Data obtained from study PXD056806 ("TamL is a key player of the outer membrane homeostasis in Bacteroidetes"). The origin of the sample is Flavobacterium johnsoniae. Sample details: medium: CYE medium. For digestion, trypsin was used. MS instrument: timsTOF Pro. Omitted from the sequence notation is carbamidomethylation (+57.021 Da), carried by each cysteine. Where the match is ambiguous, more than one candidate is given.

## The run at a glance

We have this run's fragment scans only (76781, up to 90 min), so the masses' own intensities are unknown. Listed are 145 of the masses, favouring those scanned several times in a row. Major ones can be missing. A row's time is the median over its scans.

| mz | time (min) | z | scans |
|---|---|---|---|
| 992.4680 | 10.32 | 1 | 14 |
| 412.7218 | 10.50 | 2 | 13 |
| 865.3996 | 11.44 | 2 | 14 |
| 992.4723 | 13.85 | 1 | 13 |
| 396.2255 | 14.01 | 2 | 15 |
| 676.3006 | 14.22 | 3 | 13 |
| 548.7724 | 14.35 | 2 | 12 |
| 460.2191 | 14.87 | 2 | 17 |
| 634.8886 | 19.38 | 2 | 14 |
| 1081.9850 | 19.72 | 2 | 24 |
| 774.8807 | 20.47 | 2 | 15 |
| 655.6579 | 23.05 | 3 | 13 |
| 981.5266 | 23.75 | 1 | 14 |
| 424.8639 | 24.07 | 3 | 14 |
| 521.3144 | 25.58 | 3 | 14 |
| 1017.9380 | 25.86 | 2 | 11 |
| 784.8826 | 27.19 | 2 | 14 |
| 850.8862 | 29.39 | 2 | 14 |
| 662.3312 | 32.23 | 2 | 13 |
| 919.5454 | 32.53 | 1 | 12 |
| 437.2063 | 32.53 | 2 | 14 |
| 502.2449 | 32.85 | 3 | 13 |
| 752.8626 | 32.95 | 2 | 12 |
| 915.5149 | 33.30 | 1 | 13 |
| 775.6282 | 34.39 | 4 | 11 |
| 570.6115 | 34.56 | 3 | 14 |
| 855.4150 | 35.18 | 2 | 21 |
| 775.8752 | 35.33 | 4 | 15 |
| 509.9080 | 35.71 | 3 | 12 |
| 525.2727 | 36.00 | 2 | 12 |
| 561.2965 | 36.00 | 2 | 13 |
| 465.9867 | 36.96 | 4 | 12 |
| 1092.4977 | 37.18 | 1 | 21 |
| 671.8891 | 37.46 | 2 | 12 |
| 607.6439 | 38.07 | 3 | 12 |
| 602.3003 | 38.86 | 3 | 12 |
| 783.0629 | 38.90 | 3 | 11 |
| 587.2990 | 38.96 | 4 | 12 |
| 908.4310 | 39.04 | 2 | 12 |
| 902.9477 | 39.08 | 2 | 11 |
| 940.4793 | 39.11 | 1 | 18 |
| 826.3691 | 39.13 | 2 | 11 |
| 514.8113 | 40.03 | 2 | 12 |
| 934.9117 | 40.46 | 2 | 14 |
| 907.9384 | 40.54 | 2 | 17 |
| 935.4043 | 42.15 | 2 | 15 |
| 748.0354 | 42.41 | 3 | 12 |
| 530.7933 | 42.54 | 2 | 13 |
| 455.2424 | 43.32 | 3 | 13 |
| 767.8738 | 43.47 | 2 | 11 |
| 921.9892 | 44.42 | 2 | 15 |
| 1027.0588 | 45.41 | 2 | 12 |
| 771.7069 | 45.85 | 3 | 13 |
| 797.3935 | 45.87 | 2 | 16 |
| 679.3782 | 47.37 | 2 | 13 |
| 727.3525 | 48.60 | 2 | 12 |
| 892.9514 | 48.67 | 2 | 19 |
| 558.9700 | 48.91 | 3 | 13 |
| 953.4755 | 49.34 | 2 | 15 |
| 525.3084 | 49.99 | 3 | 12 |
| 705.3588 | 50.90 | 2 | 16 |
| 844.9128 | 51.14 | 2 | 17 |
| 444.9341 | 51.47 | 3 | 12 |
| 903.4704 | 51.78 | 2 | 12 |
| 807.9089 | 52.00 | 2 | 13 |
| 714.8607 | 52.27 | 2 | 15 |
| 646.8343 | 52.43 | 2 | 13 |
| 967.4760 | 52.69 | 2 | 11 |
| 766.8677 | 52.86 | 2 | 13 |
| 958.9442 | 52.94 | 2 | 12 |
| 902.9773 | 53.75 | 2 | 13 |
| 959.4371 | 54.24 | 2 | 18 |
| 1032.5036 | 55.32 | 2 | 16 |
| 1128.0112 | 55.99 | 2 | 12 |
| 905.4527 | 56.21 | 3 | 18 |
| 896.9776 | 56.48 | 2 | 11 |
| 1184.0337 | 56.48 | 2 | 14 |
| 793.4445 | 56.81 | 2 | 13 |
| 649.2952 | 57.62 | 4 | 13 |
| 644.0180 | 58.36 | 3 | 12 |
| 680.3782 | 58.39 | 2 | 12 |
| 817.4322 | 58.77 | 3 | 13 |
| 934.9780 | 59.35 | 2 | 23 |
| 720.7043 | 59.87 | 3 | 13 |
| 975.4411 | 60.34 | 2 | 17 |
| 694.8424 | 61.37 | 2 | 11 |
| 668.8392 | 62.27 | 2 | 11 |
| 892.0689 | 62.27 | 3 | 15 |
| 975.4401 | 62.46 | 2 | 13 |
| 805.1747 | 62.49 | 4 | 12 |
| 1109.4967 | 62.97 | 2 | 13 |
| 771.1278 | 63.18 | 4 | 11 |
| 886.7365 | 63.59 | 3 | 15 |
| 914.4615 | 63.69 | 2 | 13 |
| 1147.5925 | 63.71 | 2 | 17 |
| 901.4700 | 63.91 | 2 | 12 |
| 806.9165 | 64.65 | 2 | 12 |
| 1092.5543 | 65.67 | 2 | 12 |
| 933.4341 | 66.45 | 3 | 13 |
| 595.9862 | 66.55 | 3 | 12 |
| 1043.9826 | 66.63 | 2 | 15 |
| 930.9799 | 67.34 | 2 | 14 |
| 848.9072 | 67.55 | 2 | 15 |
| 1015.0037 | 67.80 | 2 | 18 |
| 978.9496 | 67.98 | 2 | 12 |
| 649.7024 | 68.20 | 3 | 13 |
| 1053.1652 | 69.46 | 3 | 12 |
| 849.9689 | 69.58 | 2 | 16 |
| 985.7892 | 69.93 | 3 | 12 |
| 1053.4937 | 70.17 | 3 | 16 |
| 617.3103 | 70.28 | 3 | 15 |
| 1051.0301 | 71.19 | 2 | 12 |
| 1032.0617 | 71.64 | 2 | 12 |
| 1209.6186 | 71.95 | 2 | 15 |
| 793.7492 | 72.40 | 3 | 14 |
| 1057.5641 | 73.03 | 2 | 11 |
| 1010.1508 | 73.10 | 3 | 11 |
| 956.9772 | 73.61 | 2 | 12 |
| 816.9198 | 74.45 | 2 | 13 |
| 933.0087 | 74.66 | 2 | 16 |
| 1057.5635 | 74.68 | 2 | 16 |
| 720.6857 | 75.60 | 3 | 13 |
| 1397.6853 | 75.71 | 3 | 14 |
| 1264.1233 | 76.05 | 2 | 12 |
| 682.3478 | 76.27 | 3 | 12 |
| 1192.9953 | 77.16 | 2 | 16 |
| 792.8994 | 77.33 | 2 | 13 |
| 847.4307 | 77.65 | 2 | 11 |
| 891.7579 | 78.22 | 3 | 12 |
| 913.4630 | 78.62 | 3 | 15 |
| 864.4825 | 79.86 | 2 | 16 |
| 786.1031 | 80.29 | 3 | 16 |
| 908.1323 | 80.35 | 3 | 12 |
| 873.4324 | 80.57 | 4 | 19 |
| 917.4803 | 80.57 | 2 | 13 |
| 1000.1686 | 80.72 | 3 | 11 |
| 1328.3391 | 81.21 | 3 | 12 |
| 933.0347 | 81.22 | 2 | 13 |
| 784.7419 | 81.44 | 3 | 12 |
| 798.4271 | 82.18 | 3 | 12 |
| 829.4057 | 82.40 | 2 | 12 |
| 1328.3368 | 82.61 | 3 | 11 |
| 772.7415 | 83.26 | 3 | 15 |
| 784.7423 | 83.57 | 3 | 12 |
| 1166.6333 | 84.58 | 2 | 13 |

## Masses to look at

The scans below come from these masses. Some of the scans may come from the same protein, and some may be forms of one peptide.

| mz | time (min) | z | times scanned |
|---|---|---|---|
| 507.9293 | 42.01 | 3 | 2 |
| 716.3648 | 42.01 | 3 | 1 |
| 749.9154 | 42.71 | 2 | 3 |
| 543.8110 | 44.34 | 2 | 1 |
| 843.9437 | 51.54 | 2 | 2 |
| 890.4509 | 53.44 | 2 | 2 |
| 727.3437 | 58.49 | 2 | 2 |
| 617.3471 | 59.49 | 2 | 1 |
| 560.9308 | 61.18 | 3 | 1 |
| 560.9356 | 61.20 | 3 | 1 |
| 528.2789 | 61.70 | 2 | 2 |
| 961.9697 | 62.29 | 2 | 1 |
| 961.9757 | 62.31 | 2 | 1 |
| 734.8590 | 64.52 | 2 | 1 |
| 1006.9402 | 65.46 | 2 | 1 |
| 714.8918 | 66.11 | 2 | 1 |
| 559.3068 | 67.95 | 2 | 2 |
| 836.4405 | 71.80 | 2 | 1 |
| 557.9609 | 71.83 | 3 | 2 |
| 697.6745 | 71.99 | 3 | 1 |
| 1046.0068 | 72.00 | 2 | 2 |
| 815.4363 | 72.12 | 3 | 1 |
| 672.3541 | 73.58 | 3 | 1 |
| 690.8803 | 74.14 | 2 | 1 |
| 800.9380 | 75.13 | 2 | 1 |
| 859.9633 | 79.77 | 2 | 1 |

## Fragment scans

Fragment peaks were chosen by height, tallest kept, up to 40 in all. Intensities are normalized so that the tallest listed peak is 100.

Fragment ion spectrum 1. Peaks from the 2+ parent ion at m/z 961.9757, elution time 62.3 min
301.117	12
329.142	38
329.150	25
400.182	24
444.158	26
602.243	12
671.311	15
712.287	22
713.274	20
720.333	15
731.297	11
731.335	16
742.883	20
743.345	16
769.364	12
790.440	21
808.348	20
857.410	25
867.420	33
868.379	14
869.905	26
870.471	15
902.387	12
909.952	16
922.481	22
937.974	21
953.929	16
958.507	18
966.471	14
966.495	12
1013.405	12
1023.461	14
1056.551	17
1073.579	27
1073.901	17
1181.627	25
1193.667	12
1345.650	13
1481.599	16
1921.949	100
Fragment matches: 329.142 [b3], 400.182 [b4], 602.243 [b6], 712.287 [b7-18], 713.274 [b7-17], 867.420 [y8], 966.495 [y9], 1921.949 [precursor]
First choice: NDVADSQILVVTENGYGK picked at isotope +1
Estimated confidence: good
Source protein: DNA gyrase subunit A (gyrA, A5FGR8)

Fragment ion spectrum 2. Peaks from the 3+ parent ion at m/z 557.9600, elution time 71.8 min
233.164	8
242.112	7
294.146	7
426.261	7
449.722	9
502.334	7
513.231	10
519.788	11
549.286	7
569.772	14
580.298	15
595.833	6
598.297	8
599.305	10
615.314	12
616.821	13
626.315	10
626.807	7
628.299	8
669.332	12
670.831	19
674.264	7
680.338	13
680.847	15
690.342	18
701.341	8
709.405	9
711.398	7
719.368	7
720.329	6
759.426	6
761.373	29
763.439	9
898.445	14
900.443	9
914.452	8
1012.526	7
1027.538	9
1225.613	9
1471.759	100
Fragment matches: 449.722 [y9(2+)], 615.314 [y12(2+)], 670.831 [y13-18(2+)], 690.342 [y7], 761.373 [y8], 898.445 [y9], 1471.759 [y14]
First choice: SILEAFIHAGAANETK
Estimated confidence: good
Source protein: CTP synthase (pyrG, A5FHA4)

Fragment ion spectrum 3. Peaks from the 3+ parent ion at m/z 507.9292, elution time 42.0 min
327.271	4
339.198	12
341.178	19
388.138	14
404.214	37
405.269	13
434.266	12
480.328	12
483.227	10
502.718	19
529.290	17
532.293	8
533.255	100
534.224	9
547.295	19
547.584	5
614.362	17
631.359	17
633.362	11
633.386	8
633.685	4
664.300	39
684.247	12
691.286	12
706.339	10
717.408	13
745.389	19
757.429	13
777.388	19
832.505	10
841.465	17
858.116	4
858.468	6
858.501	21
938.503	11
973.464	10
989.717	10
Fragment matches: 404.214 [y3], 532.293 [b5], 533.255 [y4], 631.359 [b6], 664.300 [y5], 717.408 [a7], 745.389 [b7], 777.388 [y6], 841.465 [b8-17], 858.468 [b8], 973.464 [y8-17]
First choice: TPHPVVNLMEEQK
Estimated confidence: firm
Source protein: CTP synthase (pyrG, A5FHA4)

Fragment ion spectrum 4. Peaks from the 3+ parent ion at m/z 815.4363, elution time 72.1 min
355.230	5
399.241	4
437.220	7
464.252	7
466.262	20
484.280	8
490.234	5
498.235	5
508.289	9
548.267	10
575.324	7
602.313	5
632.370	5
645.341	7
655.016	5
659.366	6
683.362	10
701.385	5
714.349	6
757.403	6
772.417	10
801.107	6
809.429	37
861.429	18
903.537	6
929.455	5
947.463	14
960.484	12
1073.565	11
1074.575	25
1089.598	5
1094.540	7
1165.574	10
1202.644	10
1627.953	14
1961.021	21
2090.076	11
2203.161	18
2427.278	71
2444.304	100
Fragment matches: 355.230 [b3], 466.262 [b4-18], 484.280 [b4], 508.289 [y4], 645.341 [y5], 809.429 [precursor-18(3+)], 929.455 [y8-18], 947.463 [y8], 960.484 [b17-17(2+)], 1094.540 [y9], 1165.574 [y10], 1961.021 [y17], 2090.076 [y18], 2203.161 [y19], 2444.304 [precursor]
First choice: QLLEPNKIETIAFSNTHFVSR
Estimated confidence: good
Source protein: Peptidase family S15-like protein (Fjoh_4602, A5FB22)

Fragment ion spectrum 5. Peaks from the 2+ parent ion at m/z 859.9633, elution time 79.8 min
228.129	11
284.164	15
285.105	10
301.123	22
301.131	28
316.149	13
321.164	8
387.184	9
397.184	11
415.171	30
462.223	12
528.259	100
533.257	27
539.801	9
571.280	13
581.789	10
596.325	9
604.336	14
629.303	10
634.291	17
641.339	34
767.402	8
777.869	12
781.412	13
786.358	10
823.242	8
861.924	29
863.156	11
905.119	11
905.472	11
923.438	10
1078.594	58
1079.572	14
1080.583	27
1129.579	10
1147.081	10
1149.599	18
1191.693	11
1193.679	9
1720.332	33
Fragment matches: none
First choice: not identified

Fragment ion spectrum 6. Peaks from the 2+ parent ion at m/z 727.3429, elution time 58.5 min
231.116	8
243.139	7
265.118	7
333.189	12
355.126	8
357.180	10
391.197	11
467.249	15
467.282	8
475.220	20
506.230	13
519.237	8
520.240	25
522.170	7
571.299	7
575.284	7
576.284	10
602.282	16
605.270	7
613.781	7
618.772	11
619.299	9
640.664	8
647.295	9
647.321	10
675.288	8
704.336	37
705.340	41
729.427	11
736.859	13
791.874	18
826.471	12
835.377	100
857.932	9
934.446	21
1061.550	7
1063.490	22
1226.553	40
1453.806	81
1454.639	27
Fragment matches: 231.116 [internal VM], 333.189 [y2], 391.197 [b3], 520.240 [b4], 576.284 [y4], 602.282 [b5-17], 605.270 [y10-17(2+)], 613.781 [y10(2+)], 647.321 [y5], 704.336 [y6], 835.377 [y7], 934.446 [y8], 1063.490 [y9], 1226.553 [y10]
First choice: INYEVMGANEWK
Estimated confidence: firm
Source protein: Peptidase family S15-like protein (Fjoh_4602, A5FB22)

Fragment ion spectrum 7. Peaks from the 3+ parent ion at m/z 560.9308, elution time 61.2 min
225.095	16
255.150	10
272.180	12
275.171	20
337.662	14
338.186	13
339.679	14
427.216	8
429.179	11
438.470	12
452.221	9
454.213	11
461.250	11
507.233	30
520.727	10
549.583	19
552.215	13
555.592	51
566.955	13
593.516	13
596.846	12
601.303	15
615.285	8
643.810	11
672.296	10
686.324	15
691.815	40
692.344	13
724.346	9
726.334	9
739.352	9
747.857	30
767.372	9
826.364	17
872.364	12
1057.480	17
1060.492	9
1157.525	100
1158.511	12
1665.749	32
Fragment matches: 272.180 [a2], 275.171 [y2], 461.250 [y3], 739.352 [y12-17(2+)], 747.857 [y12(2+)], 826.364 [y6], 1057.480 [b9], 1060.492 [y8], 1157.525 [y9]
First choice: WISHPSFDSYWQK
Estimated confidence: firm
Source protein: Peptidase family S15-like protein (Fjoh_4602, A5FB22)

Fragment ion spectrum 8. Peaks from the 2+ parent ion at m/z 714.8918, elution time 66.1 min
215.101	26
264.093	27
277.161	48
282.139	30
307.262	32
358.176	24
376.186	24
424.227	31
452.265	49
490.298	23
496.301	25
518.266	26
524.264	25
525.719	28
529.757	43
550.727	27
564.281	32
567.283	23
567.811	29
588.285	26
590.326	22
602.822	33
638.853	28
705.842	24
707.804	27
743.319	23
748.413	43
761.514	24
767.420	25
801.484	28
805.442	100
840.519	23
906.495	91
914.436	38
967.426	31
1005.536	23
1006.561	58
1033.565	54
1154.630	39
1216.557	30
Fragment matches: 424.227 [b3], 567.811 [y12-18(2+)], 748.413 [y8], 805.442 [y9], 906.495 [y10]
First choice: YIFVTGGVTSSLGK
Estimated confidence: good
Source protein: CTP synthase (pyrG, A5FHA4)

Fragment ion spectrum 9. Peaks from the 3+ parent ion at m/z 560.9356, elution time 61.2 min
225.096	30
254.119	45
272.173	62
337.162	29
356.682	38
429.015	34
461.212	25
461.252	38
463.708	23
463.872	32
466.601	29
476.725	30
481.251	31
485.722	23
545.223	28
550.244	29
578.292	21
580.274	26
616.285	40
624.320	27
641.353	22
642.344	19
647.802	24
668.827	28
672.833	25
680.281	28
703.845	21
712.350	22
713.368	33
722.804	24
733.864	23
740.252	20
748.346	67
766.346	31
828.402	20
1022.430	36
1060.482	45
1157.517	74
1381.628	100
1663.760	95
Fragment matches: 461.212 [y11(3+)], 461.252 [y3], 476.725 [b8-18(2+)], 485.722 [b8(2+)], 624.320 [y4], 647.802 [y10(2+)], 1060.482 [y8], 1381.628 [y11]
First choice: WISHPSFDSYWQK
Estimated confidence: firm
Source protein: Peptidase family S15-like protein (Fjoh_4602, A5FB22)

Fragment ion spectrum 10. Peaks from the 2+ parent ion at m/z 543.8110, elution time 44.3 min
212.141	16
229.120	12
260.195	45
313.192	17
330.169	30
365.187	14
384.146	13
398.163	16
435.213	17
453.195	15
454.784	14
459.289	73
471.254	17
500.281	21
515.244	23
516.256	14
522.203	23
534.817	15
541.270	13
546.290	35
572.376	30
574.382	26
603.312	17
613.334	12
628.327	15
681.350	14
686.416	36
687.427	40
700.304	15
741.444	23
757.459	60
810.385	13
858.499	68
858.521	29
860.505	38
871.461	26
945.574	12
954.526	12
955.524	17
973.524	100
Fragment matches: 229.120 [b2], 260.195 [y2], 330.169 [b3], 459.289 [y4], 515.244 [b5], 572.376 [y5], 628.327 [b6], 681.350 [b7-18], 686.416 [y6], 757.459 [y7], 810.385 [b8-17], 858.499 [y8], 955.524 [y9-18], 973.524 [y9]
First choice: IDTANLAQIK
Estimated confidence: firm
Source protein: Probable transaldolase (tal, A0A1M5ICD8)

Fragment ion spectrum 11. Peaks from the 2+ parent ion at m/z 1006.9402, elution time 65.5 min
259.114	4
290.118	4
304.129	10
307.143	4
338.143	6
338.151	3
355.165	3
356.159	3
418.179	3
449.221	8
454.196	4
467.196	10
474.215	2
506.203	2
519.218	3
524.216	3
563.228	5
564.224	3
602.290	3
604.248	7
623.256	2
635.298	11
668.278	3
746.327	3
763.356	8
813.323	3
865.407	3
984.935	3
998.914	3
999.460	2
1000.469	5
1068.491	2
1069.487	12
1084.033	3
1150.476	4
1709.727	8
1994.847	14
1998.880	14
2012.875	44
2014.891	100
Fragment matches: 290.118 [y2-17], 304.129 [b3], 307.143 [y2], 449.221 [y4], 467.196 [b4], 506.203 [b5-18], 524.216 [b5], 563.228 [b6-18], 635.298 [y5], 668.278 [b7], 746.327 [y6-17], 763.356 [y6], 813.323 [b8-18], 1068.491 [y9], 1709.727 [y15], 2012.875 [precursor]
First choice: TAMYGGSYNGFTQWAACK
Estimated confidence: firm
Source protein: Peptidase family S15-like protein (Fjoh_4602, A5FB22)

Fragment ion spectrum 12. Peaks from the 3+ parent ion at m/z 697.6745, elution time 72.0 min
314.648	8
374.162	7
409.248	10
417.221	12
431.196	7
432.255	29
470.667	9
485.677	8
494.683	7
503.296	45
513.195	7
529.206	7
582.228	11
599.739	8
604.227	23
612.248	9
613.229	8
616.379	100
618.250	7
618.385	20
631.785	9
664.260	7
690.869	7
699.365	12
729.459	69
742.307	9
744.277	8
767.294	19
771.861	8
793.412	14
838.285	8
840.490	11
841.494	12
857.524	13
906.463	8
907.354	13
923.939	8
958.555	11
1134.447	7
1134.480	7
Fragment matches: 432.255 [y4], 503.296 [y5], 513.195 [internal YGYE], 604.227 [b5-17], 616.379 [y6], 729.459 [y7], 767.294 [b6-17], 840.490 [y8-17], 841.494 [y8-17 M+1], 857.524 [y8], 958.555 [y9]
First choice: EVYDNYGYETQILAASVR
Estimated confidence: good
Source protein: Probable transaldolase (tal, A0A1M5ICD8)

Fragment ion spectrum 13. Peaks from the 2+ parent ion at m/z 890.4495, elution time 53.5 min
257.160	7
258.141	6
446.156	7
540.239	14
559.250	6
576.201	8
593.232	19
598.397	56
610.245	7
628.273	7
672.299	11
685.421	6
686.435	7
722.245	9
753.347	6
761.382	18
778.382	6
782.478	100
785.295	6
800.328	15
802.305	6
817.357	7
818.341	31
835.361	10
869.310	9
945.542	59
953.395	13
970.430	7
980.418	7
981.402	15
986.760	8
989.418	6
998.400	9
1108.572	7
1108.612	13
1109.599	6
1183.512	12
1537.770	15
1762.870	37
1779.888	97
Fragment matches: 257.160 [y2-18], 258.141 [y2-17], 540.239 [b5-18], 598.397 [y5], 672.299 [b6], 685.421 [y6], 782.478 [y7], 817.357 [b7-18], 818.341 [b7-17], 835.361 [b7], 945.542 [y8], 980.418 [b8-18], 981.402 [b8-17], 1108.612 [y9], 1537.770 [y13], 1779.888 [precursor]
First choice: EISNNNYYPSPIIQK
Estimated confidence: good
Source protein: Peptidase family S15-like protein (Fjoh_4602, A5FB22)

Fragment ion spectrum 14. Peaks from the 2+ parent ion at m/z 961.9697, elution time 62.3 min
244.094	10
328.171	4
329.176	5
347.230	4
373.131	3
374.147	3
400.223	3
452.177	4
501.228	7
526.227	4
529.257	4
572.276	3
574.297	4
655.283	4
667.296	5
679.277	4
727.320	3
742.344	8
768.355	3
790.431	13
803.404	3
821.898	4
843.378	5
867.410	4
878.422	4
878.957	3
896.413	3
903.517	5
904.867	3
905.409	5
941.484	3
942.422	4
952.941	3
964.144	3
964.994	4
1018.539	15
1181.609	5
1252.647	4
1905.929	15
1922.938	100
Fragment matches: 347.230 [y3], 742.344 [b7], 790.431 [y7], 903.517 [y8], 905.409 [b8], 1018.539 [y9], 1181.609 [y10], 1252.647 [y11], 1922.938 [precursor]
First choice: LADQENAYDIQDSISIK
Estimated confidence: good
Source protein: Peptidase family S15-like protein (Fjoh_4602, A5FB22)

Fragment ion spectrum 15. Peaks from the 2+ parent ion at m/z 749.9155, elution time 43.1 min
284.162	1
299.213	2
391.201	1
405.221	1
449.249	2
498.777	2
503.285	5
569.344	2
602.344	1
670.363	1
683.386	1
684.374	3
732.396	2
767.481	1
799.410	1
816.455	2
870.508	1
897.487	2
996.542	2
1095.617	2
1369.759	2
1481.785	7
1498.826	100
Fragment matches: none
First choice: unknown

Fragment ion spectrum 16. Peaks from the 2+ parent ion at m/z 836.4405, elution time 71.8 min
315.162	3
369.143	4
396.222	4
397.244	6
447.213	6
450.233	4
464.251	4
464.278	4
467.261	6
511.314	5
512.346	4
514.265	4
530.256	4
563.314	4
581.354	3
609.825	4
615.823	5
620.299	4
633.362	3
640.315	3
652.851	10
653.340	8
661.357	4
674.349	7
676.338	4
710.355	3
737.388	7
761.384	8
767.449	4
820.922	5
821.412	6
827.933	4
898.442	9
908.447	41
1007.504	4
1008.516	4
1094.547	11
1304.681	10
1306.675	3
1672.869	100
Fragment matches: 633.362 [a6], 661.357 [b6], 761.384 [y8], 827.933 [precursor-17(2+)], 898.442 [y9]
First choice: SILEAFIHAGAANETK
Estimated confidence: tentative
Source protein: CTP synthase (pyrG, A5FHA4), if the peptide is right

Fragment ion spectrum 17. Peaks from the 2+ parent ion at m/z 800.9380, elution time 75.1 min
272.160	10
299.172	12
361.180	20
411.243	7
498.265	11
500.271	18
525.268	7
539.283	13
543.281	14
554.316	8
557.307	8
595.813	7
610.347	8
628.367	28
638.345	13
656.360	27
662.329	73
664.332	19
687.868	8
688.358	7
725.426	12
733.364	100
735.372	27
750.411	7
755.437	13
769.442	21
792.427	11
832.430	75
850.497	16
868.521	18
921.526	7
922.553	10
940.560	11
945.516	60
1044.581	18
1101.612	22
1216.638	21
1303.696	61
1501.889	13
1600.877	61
Fragment matches: 272.160 [b3], 361.180 [y3], 500.271 [b5], 539.283 [b6-18], 628.367 [a7], 638.345 [b7-18], 656.360 [b7], 662.329 [y6], 733.364 [y7], 769.442 [b8], 792.427 [precursor-17(2+)], 832.430 [y8], 850.497 [b9-18], 868.521 [b9], 921.526 [b10-18], 945.516 [y9], 1044.581 [y10], 1101.612 [y11], 1216.638 [y12], 1600.877 [precursor]
First choice: LGTLDGVLVAPGFGER
Estimated confidence: firm
Source protein: CTP synthase (pyrG, A5FHA4)

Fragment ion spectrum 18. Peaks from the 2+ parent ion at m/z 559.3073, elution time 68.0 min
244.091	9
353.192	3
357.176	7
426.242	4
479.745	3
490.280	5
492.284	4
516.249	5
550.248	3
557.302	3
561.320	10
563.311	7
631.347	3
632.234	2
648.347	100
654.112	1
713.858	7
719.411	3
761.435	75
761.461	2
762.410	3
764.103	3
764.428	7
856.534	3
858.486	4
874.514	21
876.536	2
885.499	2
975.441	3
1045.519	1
Fragment matches: 244.091 [b3], 357.176 [b4], 490.280 [y4], 557.302 [b6], 561.320 [y5], 648.347 [y6], 761.435 [y7], 874.514 [y8]
First choice: DGAILSAMIAR
Estimated confidence: firm
Source protein: Peptidase family S15-like protein (Fjoh_4602, A5FB22)

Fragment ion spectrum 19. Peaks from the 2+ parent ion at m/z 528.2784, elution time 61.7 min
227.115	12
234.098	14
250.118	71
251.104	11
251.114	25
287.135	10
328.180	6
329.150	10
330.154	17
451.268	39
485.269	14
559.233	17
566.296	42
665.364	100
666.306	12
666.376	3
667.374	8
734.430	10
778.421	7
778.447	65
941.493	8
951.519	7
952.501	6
Fragment matches: 250.118 [a2], 451.268 [y3], 566.296 [y4], 665.364 [y5], 778.447 [y6]
First choice: NYIVDYLR
Estimated confidence: firm
Source protein: GTP cyclohydrolase 1 type 2 homolog (SAMN05444388_103217, A0A1M5KUQ2)

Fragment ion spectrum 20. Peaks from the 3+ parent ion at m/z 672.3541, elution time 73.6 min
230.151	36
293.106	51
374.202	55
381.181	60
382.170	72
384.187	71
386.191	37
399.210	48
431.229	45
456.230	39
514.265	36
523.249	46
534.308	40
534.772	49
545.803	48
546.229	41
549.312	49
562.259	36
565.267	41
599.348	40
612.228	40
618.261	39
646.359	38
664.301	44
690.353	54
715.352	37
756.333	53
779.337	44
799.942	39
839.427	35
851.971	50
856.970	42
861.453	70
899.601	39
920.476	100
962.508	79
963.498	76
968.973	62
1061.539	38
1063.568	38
Fragment matches: 382.170 [b4-18], 431.229 [y8(2+)], 549.312 [y5], 646.359 [y6], 799.942 [y16-17(2+)], 861.453 [y8], 962.508 [y9]
First choice: EAQALGVLDGVTTNPSLMAK
Estimated confidence: tentative
Source protein: Probable transaldolase (tal, A0A1M5ICD8), if the peptide is right

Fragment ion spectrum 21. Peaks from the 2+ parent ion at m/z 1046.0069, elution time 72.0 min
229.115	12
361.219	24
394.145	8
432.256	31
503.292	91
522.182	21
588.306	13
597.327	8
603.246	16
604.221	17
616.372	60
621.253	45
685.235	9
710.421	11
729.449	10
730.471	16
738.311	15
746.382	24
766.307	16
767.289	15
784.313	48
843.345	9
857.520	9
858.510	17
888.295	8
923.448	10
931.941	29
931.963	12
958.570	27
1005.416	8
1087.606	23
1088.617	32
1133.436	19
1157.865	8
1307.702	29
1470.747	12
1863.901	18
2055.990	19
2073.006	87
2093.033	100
Same neutral mass as scan 12, in a different charge state and at about the same time. The peaks in common include that scan's y4, y5, y6, y7, y8 and y9.
Fragment matches: 229.115 [b2], 361.219 [y3], 432.256 [y4], 503.292 [y5], 603.246 [b5-18], 604.221 [b5-17], 616.372 [y6], 621.253 [b5], 729.449 [y7], 766.307 [b6-18], 767.289 [b6-17], 784.313 [b6], 857.520 [y8], 923.448 [y16-17(2+)], 931.941 [y16(2+)], 958.570 [y9], 1087.606 [y10], 1133.436 [b9], 1307.702 [y12], 1470.747 [y13]
First choice: EVYDNYGYETQILAASVR
Estimated confidence: firm
Source protein: Probable transaldolase (tal, A0A1M5ICD8)

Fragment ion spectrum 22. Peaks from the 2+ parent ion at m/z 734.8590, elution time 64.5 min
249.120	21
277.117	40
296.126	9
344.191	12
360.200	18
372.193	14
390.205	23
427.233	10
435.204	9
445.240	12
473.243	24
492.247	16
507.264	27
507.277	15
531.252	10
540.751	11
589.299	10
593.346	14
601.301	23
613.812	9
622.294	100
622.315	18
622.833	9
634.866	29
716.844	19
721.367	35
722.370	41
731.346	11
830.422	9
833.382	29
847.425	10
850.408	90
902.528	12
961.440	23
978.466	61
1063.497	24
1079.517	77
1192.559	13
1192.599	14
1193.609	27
Fragment matches: 249.120 [a2], 277.117 [b2], 360.200 [y3], 372.193 [b3-18], 390.205 [b3], 473.243 [b4-18], 507.264 [y4], 531.252 [y9-18(2+)], 601.301 [b5-18], 622.294 [y5], 721.367 [y6], 833.382 [y7-17], 847.425 [b7], 850.408 [y7], 961.440 [y8-17], 978.466 [y8], 1079.517 [y9], 1192.599 [y10]
First choice: EFLTQEVDFANR
Estimated confidence: firm
Source protein: Peptidase family S15-like protein (Fjoh_4602, A5FB22)

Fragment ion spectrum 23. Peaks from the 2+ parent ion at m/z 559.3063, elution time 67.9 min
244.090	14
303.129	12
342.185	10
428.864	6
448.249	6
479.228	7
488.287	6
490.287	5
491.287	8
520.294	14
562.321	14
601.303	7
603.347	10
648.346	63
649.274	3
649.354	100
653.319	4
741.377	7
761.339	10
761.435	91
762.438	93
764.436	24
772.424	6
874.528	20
Same precursor as scan 18 and at about the same time. Recurring here: that scan's b3, y4, y6, y7 and y8.
Fragment matches: 244.090 [b3], 490.287 [y4], 648.346 [y6], 761.435 [y7], 874.528 [y8]
First choice: DGAILSAMIAR
Estimated confidence: good
Source protein: Peptidase family S15-like protein (Fjoh_4602, A5FB22)

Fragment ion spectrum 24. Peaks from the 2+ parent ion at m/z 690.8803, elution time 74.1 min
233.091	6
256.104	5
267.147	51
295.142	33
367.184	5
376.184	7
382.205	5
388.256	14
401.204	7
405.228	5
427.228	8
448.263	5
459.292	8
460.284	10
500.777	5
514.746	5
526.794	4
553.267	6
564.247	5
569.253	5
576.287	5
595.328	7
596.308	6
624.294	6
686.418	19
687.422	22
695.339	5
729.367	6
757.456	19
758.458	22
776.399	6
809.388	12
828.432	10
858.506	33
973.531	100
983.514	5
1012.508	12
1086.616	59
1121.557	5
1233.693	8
Against scan 10, this peptide measures about 294.14 Da heavier. The peaks in common include that scan's y4, y6, y7, y8 and y9. Moved by the same mass: scan 10's b3 to 624.294 (b5 here), b5 to 809.388 (b7 here).
Fragment matches: 267.147 [a2], 295.142 [b2], 376.184 [internal FID], 388.256 [y3], 401.204 [internal IDTA], 427.228 [internal NLAQ], 459.292 [y4], 596.308 [a5], 624.294 [b5], 686.418 [y6], 695.339 [b6], 757.456 [y7], 809.388 [b7], 858.506 [y8], 973.531 [y9], 1086.616 [y10], 1121.557 [b10], 1233.693 [y11]
First choice: FFIDTANLAQIK
Estimated confidence: firm
Source protein: Probable transaldolase (tal, A0A1M5ICD8)

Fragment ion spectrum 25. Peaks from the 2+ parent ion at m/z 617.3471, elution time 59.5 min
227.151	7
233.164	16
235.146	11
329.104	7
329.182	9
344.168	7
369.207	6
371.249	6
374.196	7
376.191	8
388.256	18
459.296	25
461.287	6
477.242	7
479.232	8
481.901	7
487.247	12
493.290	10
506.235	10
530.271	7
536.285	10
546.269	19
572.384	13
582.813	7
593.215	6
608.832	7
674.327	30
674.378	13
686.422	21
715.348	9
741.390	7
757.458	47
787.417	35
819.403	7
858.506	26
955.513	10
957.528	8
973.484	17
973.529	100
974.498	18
Compared with scan 24, the neutral mass is about 147.07 Da lighter. Shared peaks include scan 24's y3, y4, y6, y7, y8 and y9. Shifted by that mass: scan 24's b10 to 974.498 (b9 here).
Fragment matches: 233.164 [a2], 376.191 [b3], 388.256 [y3], 459.296 [y4], 477.242 [b4], 530.271 [b5-18], 572.384 [y5], 608.832 [precursor-17(2+)], 686.422 [y6], 757.458 [y7], 858.506 [y8], 955.513 [y9-18], 973.529 [y9], 974.498 [b9]
First choice: FIDTANLAQIK
Estimated confidence: firm
Source protein: Probable transaldolase (tal, A0A1M5ICD8)

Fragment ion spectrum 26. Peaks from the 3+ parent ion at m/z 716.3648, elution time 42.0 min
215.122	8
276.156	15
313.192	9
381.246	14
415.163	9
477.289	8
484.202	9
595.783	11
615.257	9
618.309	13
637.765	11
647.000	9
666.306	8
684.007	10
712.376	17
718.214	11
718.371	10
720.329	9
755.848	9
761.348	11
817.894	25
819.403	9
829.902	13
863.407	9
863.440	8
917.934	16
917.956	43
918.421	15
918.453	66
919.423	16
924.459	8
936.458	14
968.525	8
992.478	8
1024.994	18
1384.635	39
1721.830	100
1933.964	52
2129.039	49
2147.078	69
Fragment matches: 276.156 [y2], 313.192 [b3], 618.309 [y5], 761.348 [y13(2+)], 817.894 [y14(2+)], 863.440 [b16-17(2+)], 917.956 [y16(2+)], 918.421 [y8], 918.453 [y16(2+) M+1], 919.423 [y8 M+1], 936.458 [b17(2+)], 992.478 [b18-17(2+)], 1384.635 [y12], 1721.830 [y15], 1933.964 [y17], 2147.078 [precursor]
First choice: VNVISIHSEHINADNVEEK
Estimated confidence: firm
Source protein: CTP synthase (pyrG, A5FHA4)

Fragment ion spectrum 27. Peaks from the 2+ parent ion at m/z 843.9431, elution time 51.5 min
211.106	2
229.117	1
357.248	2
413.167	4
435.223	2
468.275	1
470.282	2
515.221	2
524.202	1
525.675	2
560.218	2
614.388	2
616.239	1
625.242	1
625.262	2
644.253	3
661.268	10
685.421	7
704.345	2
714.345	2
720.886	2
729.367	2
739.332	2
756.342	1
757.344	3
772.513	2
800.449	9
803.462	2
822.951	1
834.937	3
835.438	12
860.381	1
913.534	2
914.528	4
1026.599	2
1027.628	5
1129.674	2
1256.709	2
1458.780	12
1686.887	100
Fragment matches: 211.106 [b2-18], 229.117 [b2], 357.248 [y3], 413.167 [b4-18], 468.275 [y4-18], 560.218 [b5], 614.388 [y5], 661.268 [b6], 685.421 [y6], 714.345 [b13(2+)], 720.886 [y13-18(2+)], 756.342 [b7-18], 800.449 [y7], 834.937 [precursor-18(2+)], 835.438 [precursor-17(2+)], 913.534 [y8], 1256.709 [y11], 1458.780 [y13]
First choice: EVSDETILDAKEPLK
Estimated confidence: fair
Close rivals: EVSDETIIDAKEPLK (speculative)
Source protein: Peptidase family S15-like protein (Fjoh_4602, A5FB22)

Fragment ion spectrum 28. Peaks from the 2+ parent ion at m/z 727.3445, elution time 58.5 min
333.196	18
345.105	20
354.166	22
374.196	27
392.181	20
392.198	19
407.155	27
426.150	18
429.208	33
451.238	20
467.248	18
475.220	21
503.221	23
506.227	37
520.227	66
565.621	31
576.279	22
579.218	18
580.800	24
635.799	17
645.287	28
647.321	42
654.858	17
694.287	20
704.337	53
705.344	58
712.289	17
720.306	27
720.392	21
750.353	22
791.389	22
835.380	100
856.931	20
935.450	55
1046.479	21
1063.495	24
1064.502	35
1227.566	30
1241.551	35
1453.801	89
The same precursor as scan 6 and at about the same time. Recurring here: that scan's y2, y4, y5, y6, y7 and y9.
Fragment matches: 333.196 [y2], 392.181 [internal YEV], 407.155 [internal NYE], 503.221 [b4-17], 506.227 [internal NYEV], 576.279 [y4], 647.321 [y5], 704.337 [y6], 750.353 [b6], 835.380 [y7], 1046.479 [y9-17], 1063.495 [y9]
First choice: INYEVMGANEWK
Estimated confidence: firm
Source protein: Peptidase family S15-like protein (Fjoh_4602, A5FB22)

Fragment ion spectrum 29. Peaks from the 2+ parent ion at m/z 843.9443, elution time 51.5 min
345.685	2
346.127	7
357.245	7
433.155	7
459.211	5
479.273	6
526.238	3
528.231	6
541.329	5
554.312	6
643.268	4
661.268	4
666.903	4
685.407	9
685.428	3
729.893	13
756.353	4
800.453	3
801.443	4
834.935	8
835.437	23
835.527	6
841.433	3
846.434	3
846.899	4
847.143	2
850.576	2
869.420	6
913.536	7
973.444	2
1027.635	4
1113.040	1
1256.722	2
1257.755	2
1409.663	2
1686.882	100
Fragment matches: 346.127 [internal DET], 357.245 [y3], 433.155 [internal SDET], 459.211 [internal DETI], 643.268 [b6-18], 661.268 [b6], 685.428 [y6], 729.893 [y13(2+)], 756.353 [b7-18], 800.453 [y7], 834.935 [precursor-18(2+)], 835.437 [precursor-17(2+)], 869.420 [b8-18], 913.536 [y8], 1256.722 [y11], 1409.663 [b13-18], 1686.882 [precursor]
First choice: EVSDETILDAKEPLK
Estimated confidence: fair
Close rivals: EVSDETIIDAKEPLK (speculative)
Source protein: Peptidase family S15-like protein (Fjoh_4602, A5FB22)

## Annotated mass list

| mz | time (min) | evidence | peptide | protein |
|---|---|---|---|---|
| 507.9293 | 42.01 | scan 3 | TPHPVVNLMEEQK | pyrG |
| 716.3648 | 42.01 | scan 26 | VNVISIHSEHINADNVEEK | pyrG |
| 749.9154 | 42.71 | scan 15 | no label | - |
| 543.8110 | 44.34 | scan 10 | IDTANLAQIK | tal |
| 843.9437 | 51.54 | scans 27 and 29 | EVSDETILDAKEPLK (I or L uncertain) | Peptidase family S15-like protein (A5FB22) |
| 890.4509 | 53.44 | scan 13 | EISNNNYYPSPIIQK | Peptidase family S15-like protein (A5FB22) |
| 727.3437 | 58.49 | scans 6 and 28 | INYEVMGANEWK | Peptidase family S15-like protein (A5FB22) |
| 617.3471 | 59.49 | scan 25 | FIDTANLAQIK | tal |
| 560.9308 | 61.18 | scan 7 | WISHPSFDSYWQK | Peptidase family S15-like protein (A5FB22) |
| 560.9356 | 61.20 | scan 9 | WISHPSFDSYWQK | Peptidase family S15-like protein (A5FB22) |
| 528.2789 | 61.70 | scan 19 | NYIVDYLR | GTP cyclohydrolase 1 type 2 homolog (A0A1M5KUQ2) |
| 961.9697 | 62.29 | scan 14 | LADQENAYDIQDSISIK | Peptidase family S15-like protein (A5FB22) |
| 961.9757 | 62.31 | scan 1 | NDVADSQILVVTENGYGK picked at isotope +1 | gyrA |
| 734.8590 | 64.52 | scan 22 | EFLTQEVDFANR | Peptidase family S15-like protein (A5FB22) |
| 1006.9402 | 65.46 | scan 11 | TAMYGGSYNGFTQWAACK | Peptidase family S15-like protein (A5FB22) |
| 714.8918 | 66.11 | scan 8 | YIFVTGGVTSSLGK | pyrG |
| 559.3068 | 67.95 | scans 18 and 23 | DGAILSAMIAR | Peptidase family S15-like protein (A5FB22) |
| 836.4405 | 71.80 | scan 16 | SILEAFIHAGAANETK (uncertain) | pyrG, if the peptide is right |
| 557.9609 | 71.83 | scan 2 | SILEAFIHAGAANETK | pyrG |
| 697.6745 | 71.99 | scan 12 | EVYDNYGYETQILAASVR | tal |
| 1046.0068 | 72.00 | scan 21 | EVYDNYGYETQILAASVR | tal |
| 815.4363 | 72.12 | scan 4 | QLLEPNKIETIAFSNTHFVSR | Peptidase family S15-like protein (A5FB22) |
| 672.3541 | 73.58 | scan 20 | EAQALGVLDGVTTNPSLMAK (uncertain) | tal, if the peptide is right |
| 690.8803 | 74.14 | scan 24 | FFIDTANLAQIK | tal |
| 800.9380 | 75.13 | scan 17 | LGTLDGVLVAPGFGER | pyrG |
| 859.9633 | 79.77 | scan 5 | no label | - |

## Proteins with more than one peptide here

- Scans 2, 3, 8, 17 and 26: 5 peptides of CTP synthase (pyrG, A5FHA4). These scans cover residues 6-19, 311-361 and 413-425 of its 537 residues. Scan 16 may belong here too.
- Scans 4, 6, 7, 9, 11, 13, 14, 18, 22, 23, 27, 28 and 29: 9 peptides of Peptidase family S15-like protein (Fjoh_4602, A5FB22). These scans cover residues 29-45, 48-58, 138-155, 242-254, 357-368, 405-431, 504-524 and 553-567 of its 582 residues.
- Scans 10, 12, 21, 24 and 25: 4 peptides of Probable transaldolase (tal, A0A1M5ICD8). These scans cover residues 3-14 and 153-170 of its 218 residues. Scan 20 may belong here too.